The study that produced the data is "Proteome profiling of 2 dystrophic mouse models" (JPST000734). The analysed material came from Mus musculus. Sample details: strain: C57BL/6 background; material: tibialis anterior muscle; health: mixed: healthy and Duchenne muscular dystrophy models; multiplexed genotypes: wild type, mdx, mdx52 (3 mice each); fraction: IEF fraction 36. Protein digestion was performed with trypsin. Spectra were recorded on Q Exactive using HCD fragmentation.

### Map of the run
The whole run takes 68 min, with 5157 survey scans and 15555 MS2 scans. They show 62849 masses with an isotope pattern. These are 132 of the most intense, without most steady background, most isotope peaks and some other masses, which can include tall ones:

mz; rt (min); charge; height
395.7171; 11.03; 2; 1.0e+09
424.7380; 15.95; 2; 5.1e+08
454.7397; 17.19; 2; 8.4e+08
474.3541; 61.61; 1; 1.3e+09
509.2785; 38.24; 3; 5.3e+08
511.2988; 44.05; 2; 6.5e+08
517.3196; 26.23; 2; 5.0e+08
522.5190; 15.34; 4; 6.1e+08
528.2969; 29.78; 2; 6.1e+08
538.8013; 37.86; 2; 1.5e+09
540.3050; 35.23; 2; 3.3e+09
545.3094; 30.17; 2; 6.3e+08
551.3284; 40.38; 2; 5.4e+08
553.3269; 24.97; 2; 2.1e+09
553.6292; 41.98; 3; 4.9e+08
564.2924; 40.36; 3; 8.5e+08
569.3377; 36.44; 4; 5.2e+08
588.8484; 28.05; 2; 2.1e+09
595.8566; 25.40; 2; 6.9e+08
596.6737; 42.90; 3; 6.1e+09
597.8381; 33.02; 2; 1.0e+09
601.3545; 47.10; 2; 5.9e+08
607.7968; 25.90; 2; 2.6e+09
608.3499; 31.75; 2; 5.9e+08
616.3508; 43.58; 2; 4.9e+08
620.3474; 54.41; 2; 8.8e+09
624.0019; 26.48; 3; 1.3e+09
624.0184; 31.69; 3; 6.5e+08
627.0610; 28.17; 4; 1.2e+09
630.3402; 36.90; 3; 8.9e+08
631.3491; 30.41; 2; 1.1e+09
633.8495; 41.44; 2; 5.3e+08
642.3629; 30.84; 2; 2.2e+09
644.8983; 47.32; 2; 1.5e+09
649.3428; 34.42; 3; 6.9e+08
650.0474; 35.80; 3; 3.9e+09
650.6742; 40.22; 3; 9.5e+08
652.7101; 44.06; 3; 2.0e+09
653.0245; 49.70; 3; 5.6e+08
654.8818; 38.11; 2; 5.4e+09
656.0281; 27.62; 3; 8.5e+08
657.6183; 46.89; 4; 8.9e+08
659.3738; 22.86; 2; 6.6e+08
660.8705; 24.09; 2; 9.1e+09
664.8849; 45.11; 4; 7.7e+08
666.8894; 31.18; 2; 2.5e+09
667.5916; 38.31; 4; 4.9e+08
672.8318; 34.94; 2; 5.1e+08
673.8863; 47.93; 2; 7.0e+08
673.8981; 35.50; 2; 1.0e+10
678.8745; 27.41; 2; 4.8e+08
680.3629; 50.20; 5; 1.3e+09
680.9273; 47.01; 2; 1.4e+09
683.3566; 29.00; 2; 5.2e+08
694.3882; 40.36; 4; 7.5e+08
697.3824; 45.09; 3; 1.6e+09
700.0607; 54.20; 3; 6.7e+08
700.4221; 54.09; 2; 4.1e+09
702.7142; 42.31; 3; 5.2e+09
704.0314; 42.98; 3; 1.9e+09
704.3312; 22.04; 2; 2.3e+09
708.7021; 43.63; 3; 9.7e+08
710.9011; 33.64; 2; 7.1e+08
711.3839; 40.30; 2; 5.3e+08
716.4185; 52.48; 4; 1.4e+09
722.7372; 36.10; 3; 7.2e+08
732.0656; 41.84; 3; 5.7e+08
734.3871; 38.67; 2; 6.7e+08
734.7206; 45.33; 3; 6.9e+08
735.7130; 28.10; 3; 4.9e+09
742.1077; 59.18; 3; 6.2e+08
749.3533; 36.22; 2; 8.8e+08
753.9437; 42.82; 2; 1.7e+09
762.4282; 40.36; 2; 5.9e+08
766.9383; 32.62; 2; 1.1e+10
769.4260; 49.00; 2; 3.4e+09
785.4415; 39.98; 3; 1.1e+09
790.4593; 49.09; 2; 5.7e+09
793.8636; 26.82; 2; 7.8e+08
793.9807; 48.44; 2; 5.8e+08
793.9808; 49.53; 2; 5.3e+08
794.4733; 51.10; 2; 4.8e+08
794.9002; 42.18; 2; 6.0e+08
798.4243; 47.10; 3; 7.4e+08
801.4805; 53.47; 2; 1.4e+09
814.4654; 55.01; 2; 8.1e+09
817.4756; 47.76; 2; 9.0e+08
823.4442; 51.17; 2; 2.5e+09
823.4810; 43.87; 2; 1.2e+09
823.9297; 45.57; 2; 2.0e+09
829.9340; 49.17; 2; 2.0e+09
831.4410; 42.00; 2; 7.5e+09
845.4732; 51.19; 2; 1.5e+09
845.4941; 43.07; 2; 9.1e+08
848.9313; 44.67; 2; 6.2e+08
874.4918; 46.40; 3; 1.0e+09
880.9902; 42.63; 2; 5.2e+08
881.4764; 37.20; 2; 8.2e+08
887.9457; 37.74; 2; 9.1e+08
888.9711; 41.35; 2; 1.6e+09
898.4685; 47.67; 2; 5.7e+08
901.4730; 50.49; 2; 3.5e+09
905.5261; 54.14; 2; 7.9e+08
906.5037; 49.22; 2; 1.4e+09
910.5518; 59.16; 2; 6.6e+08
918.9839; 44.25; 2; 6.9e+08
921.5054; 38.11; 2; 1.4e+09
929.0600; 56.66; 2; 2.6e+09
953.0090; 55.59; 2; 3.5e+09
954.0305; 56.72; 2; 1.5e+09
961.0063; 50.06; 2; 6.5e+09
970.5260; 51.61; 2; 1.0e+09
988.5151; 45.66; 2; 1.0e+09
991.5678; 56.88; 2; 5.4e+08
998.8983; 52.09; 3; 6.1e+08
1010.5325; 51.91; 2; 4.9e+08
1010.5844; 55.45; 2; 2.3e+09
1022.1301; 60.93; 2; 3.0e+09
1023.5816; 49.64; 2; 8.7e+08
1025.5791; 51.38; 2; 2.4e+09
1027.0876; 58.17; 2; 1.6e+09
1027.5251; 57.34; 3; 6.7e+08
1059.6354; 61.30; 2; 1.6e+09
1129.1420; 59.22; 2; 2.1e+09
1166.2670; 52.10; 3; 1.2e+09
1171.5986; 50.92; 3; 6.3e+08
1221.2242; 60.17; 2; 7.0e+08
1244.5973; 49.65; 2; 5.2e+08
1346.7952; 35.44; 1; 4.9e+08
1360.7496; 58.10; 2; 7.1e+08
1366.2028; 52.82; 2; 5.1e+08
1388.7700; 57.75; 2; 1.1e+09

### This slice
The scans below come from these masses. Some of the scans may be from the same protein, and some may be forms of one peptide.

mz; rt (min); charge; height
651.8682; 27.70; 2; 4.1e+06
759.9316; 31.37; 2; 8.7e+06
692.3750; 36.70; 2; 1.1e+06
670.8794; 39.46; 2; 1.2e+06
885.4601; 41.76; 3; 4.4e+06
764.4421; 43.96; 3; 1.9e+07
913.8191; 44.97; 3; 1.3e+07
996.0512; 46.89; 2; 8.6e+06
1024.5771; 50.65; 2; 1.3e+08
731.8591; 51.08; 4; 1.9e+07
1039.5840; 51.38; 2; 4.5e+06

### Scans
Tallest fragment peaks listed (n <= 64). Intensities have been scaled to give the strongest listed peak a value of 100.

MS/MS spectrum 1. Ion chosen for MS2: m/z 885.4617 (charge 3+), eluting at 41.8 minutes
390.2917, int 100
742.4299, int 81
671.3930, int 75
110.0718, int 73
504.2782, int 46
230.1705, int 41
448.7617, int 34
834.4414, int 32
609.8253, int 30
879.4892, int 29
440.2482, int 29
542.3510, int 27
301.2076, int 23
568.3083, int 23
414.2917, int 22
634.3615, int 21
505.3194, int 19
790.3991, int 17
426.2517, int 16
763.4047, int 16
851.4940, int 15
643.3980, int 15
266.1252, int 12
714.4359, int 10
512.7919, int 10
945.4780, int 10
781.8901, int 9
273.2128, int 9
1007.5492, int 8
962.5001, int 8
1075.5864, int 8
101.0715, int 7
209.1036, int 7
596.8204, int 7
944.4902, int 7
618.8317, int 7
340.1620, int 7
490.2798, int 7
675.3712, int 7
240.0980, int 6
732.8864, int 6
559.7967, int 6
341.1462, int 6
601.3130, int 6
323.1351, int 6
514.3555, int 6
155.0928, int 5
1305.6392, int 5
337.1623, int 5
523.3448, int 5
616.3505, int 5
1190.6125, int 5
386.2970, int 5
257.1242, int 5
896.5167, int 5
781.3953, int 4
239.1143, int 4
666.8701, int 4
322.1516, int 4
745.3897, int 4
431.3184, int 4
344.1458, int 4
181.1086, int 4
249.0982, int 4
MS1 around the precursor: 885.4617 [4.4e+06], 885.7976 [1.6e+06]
Ranking: unidentified

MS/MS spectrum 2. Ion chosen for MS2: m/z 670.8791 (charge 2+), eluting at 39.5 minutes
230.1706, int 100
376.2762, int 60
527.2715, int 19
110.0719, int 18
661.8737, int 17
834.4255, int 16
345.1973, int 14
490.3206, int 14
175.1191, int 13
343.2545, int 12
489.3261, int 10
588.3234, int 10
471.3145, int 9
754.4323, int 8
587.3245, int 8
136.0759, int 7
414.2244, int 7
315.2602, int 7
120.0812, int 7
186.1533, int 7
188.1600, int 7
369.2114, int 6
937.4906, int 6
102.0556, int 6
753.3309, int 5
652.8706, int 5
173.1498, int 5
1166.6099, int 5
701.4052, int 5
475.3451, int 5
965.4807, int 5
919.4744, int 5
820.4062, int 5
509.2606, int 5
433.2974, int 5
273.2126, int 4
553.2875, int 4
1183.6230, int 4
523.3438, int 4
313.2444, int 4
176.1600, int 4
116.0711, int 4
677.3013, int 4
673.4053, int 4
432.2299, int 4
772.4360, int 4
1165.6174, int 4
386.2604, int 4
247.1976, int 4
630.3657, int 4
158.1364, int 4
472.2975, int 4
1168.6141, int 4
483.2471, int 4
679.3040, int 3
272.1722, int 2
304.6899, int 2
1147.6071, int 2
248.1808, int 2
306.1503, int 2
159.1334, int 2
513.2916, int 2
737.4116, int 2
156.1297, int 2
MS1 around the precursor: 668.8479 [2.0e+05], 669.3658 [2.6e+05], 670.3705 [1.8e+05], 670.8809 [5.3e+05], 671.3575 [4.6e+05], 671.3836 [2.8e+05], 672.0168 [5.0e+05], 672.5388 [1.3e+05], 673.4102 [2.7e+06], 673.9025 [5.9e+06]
Ranking: no peptide assigned

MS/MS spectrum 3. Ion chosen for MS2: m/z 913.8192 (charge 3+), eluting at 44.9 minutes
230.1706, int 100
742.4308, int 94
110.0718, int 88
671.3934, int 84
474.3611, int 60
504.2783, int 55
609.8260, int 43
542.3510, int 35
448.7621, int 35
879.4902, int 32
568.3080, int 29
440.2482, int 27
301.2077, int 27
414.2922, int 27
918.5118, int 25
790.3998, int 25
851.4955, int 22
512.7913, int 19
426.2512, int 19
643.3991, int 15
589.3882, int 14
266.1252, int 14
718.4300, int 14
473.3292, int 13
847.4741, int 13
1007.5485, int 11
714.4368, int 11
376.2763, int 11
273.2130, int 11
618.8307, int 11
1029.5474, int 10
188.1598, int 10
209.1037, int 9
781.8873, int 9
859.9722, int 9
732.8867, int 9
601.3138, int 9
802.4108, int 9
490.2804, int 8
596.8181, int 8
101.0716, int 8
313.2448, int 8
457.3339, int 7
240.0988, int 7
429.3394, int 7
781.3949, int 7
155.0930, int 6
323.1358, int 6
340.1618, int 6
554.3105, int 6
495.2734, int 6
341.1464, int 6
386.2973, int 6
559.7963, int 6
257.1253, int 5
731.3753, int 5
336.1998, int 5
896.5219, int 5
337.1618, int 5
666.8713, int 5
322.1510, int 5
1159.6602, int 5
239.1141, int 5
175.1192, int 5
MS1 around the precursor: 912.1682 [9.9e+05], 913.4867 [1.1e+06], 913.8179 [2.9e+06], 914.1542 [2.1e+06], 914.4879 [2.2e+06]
Ranking:
1) [TMT6plex]-ALQEAHQQTLDDLQAEEDK[TMT6plex]V, probable, 90%
Protein: Myosin-4 (Myh4, Q5SX39) (or a close relative)
Peak annotations: immonium Q 101.0716; immonium H 110.0718; int(AH) 209.1037; intact tag 230.1706; int(QQ) 257.1253; int(HQ) 266.1252; a1 273.2130; b1 301.2077; int(AHQ) 337.1618; a2 386.2973; b2 414.2922; b6²⁺ 440.2482; y2-H2O 457.3339; b7-H2O²⁺ 495.2734; b7²⁺ 504.2783; b3 542.3510; b8-NH3²⁺ 559.7963; b8²⁺ 568.3080; b9-H2O²⁺ 609.8260; b9²⁺ 618.8307; a4 643.3991; b4 671.3934; a5 714.4368; int(EEDK[TMT6plex]) 731.3753; b11²⁺ 732.8867; b5 742.4308; b12-H2O²⁺ 781.3949; b12-NH3²⁺ 781.8873; b12²⁺ 790.3998; a6 851.4955; b6 879.4902; b7 1007.5485; y7-H2O 1029.5474

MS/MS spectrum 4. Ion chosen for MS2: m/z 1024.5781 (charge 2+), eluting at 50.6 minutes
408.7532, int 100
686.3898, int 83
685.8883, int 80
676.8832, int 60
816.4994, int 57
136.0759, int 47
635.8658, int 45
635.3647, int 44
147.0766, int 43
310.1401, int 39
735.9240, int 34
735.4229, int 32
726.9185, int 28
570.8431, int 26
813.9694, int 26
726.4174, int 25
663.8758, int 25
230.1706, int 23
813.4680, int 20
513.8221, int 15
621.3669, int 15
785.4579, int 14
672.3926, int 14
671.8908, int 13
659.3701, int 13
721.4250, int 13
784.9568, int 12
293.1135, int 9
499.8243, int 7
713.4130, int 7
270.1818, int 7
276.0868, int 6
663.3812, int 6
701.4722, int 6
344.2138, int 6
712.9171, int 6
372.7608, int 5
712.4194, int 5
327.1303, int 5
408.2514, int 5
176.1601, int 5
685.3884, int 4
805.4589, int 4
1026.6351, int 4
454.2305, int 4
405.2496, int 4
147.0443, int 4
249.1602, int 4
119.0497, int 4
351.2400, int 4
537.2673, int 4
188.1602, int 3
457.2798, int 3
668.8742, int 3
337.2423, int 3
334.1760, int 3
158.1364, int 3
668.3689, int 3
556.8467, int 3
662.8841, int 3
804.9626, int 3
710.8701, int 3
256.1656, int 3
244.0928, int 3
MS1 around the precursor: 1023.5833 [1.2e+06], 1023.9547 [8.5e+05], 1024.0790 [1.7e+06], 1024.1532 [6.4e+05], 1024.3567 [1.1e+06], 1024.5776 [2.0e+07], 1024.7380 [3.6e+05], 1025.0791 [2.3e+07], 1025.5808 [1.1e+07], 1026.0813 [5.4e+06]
Ranking:
1) [TMT6plex]-NK[TMT6plex]DPLNETVVGLYQ, secure, 99%
Protein: Myosin-4 (Myh4, Q5SX39) (or a close relative)
Peak annotations: immonium Y 136.0759; y1 147.0766; intact tag 230.1706; int(NE) 244.0928; int(VVG) 256.1656; int(VGL) 270.1818; y2-NH3 293.1135; y2 310.1401; int(GLY) 334.1760; b1 344.2138; int(PLNE) 454.2305; b7²⁺ 635.3647; b7²⁺+i 635.8658; b8-H2O²⁺ 676.8832; b8²⁺ 685.8883; b8²⁺+i 686.3898; b2 701.4722; b9-H2O²⁺ 726.4174; b9-H2O²⁺+i 726.9185; b9²⁺ 735.4229; b9²⁺+i 735.9240; b10²⁺ 784.9568; b10²⁺+i 785.4579; b11-NH3²⁺ 804.9626; b11-NH3²⁺+i 805.4589; b11²⁺ 813.4680; b11²⁺+i 813.9694; b3 816.4994; b5 1026.6351

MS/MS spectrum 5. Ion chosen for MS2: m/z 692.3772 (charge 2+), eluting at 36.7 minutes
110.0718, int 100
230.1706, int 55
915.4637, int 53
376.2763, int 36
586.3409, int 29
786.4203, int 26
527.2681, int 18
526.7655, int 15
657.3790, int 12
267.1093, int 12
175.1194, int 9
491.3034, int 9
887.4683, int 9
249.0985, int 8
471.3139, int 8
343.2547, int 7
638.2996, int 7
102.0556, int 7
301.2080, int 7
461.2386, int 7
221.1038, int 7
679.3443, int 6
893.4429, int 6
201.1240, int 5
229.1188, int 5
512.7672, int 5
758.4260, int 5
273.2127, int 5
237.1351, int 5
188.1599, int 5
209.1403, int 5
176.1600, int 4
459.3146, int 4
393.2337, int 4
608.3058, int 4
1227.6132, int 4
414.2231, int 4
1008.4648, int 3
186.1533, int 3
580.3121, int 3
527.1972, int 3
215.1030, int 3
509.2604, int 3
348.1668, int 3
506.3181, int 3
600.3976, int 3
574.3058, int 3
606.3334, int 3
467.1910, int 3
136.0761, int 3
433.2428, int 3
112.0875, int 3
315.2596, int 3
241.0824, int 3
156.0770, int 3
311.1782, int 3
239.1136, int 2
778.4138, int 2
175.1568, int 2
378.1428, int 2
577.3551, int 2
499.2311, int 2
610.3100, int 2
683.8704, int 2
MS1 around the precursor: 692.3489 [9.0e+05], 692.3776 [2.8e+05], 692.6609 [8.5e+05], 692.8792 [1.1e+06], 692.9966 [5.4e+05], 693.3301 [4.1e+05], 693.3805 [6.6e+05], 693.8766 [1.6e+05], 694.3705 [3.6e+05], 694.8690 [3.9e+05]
Ranking:
1) [TMT6plex]-AC[Carbamidomethyl]FAVDDK[TMT6plex], probable, 90%
Protein: a variant or close relative of Myosin-4 (Myh4, Q5SX39)
Peak annotations: intact tag 230.1706; a1 273.2127; b1 301.2080; y1 376.2763; a2 433.2428; b2 461.2386; y2 491.3034; a3 580.3121; y3 606.3334; b3 608.3058; b4 679.3443; y5-H2O 758.4260; b5 778.4138; b6 893.4429; b7 1008.4648

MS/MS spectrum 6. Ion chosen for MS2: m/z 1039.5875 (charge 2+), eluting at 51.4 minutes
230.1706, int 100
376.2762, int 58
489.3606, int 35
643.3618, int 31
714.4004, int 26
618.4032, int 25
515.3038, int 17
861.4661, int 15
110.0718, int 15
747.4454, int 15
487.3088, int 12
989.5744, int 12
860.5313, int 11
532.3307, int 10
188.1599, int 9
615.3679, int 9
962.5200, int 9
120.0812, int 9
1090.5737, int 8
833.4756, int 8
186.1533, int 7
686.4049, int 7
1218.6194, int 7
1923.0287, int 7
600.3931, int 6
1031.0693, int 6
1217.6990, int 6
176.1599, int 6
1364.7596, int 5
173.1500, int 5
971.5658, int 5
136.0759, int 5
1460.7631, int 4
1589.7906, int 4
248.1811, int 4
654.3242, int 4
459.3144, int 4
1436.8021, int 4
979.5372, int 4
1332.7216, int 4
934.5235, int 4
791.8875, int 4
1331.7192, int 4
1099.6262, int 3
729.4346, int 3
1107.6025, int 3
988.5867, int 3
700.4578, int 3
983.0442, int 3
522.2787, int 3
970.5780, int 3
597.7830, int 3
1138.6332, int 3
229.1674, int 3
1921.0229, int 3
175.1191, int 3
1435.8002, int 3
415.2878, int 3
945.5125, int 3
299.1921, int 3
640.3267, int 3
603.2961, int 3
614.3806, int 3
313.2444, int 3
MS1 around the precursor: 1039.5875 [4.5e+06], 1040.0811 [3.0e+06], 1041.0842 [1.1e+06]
Ranking:
1) [TMT6plex]-GK[Succinyl]QAFTQQIEELK[TMT6plex], probable, 90%
Protein: Myosin-4 (Myh4, Q5SX39) (or a close relative)
Peak annotations: immonium F 120.0812; intact tag 230.1706; y1 376.2762; a2 487.3088; y2 489.3606; b2 515.3038; y3-H2O 600.3931; a3 615.3679; y3 618.4032; b3 643.3618; a4 686.4049; b4 714.4004; y4-H2O 729.4346; y4 747.4454; a5 833.4756; y5 860.5313; b5 861.4661; a6 934.5235; b6 962.5200; y6-H2O 970.5780; y6-NH3 971.5658; y6 988.5867; prec-NH3²⁺ 1031.0693; b7 1090.5737; y7-NH3 1099.6262; y8 1217.6990; b9 1331.7192; b9+i 1332.7216; y9 1364.7596; y10 1435.8002; y10+i 1436.8021; b10 1460.7631; b11 1589.7906

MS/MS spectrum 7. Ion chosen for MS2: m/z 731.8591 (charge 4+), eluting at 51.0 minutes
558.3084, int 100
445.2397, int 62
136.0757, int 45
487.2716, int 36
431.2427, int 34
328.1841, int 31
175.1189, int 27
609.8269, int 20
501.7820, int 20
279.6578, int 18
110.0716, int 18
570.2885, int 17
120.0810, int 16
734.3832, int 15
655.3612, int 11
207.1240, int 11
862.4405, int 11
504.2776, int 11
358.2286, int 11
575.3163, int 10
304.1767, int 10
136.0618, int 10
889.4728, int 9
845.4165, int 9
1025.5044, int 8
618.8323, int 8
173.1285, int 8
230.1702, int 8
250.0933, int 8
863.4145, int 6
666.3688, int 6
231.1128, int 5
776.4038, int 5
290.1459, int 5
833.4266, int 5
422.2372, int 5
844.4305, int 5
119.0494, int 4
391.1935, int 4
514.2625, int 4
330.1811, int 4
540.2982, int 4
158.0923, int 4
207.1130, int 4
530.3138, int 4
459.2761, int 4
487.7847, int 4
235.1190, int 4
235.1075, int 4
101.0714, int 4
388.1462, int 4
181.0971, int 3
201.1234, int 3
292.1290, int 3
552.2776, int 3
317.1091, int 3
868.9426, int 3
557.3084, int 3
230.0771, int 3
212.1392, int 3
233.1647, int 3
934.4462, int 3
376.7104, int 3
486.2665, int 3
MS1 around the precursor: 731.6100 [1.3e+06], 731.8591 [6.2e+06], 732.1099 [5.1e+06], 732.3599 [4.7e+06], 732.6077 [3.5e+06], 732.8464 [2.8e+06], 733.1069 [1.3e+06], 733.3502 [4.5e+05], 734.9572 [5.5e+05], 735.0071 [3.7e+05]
Ranking:
1) [TMT6plex]-QEAPPHIFSISDNAYQFMLTDRD, secure, 99%
Protein: a variant or close relative of Myosin-4 (Myh4, Q5SX39)
Peak annotations: immonium Q 101.0714; immonium H 110.0716; immonium F 120.0810; immonium Y 136.0757; int(SI-CO) 173.1285; int(SI) 201.1234; int(FS-CO) 207.1130; int(PH-CO) 207.1240; int(DN) 230.0771; intact tag 230.1702; int(FS) 235.1075; int(PH) 235.1190; y2 290.1459; int(YQ) 292.1290; int(SDN) 317.1091; b1 358.2286; y3-NH3 388.1462; b6²⁺ 445.2397; a2 459.2761; int(LTDR) 486.2665; b2 487.2716; b7²⁺ 501.7820; a3 530.3138; b3-H2O 540.2982; b3 558.3084; b8²⁺ 575.3163; b9-H2O²⁺ 609.8269; b9²⁺ 618.8323; b4 655.3612; b10-H2O²⁺ 666.3688; b12²⁺ 776.4038; b13²⁺ 833.4266; b14²⁺ 868.9426; b6 889.4728

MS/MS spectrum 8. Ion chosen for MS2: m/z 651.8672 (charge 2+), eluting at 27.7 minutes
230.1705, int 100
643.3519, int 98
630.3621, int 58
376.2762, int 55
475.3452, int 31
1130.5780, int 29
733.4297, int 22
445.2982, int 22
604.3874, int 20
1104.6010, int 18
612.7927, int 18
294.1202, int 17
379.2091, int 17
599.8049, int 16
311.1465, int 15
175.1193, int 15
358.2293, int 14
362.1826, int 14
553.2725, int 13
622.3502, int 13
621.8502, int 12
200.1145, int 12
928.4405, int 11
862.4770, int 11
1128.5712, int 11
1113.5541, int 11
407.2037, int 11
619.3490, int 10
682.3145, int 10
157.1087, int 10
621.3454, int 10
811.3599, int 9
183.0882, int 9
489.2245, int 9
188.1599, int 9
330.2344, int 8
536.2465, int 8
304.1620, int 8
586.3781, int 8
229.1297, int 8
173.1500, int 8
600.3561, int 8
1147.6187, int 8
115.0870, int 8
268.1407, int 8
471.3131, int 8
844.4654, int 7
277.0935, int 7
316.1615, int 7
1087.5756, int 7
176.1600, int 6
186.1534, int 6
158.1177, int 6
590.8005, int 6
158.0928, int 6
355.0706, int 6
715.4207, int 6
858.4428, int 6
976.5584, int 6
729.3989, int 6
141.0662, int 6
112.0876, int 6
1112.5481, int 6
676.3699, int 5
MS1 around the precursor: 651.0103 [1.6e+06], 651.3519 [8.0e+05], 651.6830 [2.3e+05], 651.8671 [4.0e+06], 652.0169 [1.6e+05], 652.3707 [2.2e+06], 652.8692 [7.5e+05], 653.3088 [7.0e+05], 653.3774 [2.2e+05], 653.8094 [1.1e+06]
Ranking:
1) [TMT6plex]-QLEEES[Dehydrated]K[TMT6plex], probable, 90%
Protein: Myosin-4 (Myh4, Q5SX39) (or a close relative)
Peak annotations: intact tag 230.1705; a1 330.2344; b1 358.2293; y1 376.2762; y2 445.2982; b2 471.3131; b3 600.3561; prec-NH3²⁺ 643.3519; b4 729.3989; b5 858.4428

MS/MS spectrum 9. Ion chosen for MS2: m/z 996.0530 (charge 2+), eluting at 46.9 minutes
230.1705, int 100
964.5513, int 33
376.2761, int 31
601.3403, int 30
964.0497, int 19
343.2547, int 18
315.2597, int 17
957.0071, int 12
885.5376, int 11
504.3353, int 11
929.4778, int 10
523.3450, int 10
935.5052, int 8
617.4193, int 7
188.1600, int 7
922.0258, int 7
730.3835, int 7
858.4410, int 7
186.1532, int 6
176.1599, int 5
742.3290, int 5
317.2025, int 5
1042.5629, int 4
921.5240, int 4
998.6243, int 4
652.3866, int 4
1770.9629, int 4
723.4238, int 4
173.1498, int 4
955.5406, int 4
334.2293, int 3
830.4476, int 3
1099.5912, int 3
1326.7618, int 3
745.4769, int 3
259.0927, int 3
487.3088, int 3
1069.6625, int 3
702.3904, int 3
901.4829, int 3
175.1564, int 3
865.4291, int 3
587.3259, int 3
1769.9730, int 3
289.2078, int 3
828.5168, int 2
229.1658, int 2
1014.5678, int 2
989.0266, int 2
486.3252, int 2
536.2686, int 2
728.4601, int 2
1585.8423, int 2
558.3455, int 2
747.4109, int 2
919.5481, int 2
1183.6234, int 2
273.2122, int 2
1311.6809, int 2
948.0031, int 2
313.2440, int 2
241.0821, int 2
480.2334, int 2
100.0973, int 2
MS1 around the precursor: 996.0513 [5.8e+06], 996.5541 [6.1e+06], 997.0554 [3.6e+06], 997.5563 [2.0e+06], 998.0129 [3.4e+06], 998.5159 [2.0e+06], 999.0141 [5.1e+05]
Ranking: none found

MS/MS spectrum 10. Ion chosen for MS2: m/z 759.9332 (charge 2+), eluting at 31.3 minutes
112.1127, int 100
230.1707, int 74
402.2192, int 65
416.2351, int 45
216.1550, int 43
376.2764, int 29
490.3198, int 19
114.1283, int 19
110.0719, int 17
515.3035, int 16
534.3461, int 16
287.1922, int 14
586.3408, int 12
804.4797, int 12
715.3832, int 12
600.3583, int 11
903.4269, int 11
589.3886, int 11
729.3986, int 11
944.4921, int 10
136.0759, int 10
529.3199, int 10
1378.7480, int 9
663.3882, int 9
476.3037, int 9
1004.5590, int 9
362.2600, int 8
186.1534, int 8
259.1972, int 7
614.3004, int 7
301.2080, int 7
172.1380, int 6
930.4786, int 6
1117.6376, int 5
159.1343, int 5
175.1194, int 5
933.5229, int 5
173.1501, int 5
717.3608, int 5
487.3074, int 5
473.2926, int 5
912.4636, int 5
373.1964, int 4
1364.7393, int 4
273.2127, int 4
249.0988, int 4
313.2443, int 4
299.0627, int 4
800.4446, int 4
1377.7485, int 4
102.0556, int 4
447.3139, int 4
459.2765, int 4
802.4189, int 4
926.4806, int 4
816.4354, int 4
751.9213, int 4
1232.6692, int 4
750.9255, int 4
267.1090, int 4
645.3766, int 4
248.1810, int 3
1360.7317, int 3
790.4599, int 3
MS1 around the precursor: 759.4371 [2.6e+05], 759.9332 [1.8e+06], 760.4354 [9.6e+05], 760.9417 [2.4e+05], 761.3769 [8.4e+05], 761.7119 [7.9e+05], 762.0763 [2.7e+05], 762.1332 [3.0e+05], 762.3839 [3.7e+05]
Ranking:
1) [TMT6plex]-AE[Methyl]AAESQVNK[TMT6plex], probable, 90%
Protein: a variant or close relative of Myosin-4 (Myh4, Q5SX39)
Peak annotations: immonium E 102.0556; intact tag 230.1707; a1 273.2127; b1 301.2080; y1 376.2764; y2-NH3 473.2926; a3 487.3074; y2 490.3198; b3 515.3035; b4 586.3408; y3 589.3886; b5 715.3832; prec-H2O²⁺ 750.9255; b6 802.4189; y5 804.4797; b7-H2O 912.4636; b7 930.4786; y6 933.5229; y7 1004.5590

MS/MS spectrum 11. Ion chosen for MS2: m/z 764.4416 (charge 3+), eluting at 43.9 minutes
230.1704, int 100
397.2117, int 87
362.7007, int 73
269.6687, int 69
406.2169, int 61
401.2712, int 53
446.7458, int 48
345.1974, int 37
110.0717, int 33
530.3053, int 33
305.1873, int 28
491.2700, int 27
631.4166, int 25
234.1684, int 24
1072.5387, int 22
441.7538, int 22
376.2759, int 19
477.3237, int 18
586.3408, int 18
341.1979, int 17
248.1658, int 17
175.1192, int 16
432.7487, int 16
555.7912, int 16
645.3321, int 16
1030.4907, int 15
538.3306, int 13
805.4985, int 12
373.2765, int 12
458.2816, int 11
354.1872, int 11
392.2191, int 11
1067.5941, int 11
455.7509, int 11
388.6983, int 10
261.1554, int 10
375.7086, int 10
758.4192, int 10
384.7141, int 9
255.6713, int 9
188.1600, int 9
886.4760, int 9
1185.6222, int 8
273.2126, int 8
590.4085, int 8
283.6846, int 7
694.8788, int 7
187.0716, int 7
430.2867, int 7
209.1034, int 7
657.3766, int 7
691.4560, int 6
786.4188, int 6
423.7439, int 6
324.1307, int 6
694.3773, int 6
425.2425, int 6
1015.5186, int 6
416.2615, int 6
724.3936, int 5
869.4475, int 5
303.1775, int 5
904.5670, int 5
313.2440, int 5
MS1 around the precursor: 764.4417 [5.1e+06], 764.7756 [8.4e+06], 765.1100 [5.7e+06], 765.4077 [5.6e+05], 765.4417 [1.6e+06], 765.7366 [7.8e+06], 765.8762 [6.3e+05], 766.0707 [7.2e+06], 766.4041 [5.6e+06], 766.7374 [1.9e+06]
Ranking:
1) [TMT6plex]-DLQAEEDK[TMT6plex]VNTLTK[TMT6plex], secure, 99%
Protein: Myosin-4 (Myh4, Q5SX39) (or a close relative)
Peak annotations: intact tag 230.1704; b1 345.1974; y1 376.2759; a2 430.2867; b2 458.2816; y2 477.3237; b3 586.3408; y3 590.4085; y7²⁺ 631.4166; b4 657.3766; y4 691.4560; b8²⁺ 694.3773; b8²⁺+i 694.8788; b5 786.4188; y5 805.4985; y6 904.5670; b7 1030.4907

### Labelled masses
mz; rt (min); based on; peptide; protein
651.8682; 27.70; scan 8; [TMT6plex]-QLEEES[Dehydrated]K[TMT6plex]; Myh4 (or a close relative)
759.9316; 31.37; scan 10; [TMT6plex]-AE[Methyl]AAESQVNK[TMT6plex]; a variant or close relative of Myh4
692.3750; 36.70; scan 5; [TMT6plex]-AC[Carbamidomethyl]FAVDDK[TMT6plex]; a variant or close relative of Myh4
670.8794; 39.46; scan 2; not assigned; -
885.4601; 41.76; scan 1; not assigned; -
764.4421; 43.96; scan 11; [TMT6plex]-DLQAEEDK[TMT6plex]VNTLTK[TMT6plex]; Myh4 (or a close relative)
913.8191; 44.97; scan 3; [TMT6plex]-ALQEAHQQTLDDLQAEEDK[TMT6plex]V; Myh4 (or a close relative)
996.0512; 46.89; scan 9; not assigned; -
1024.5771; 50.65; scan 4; [TMT6plex]-NK[TMT6plex]DPLNETVVGLYQ; Myh4 (or a close relative)
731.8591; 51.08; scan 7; [TMT6plex]-QEAPPHIFSISDNAYQFMLTDRD; a variant or close relative of Myh4
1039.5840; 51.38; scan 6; [TMT6plex]-GK[Succinyl]QAFTQQIEELK[TMT6plex]; Myh4 (or a close relative)

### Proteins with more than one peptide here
- Scans 3, 4, 5, 6, 7, 8, 10 and 11: 8 peptides of Myosin-4 (Myh4, Q5SX39) or of its close relatives.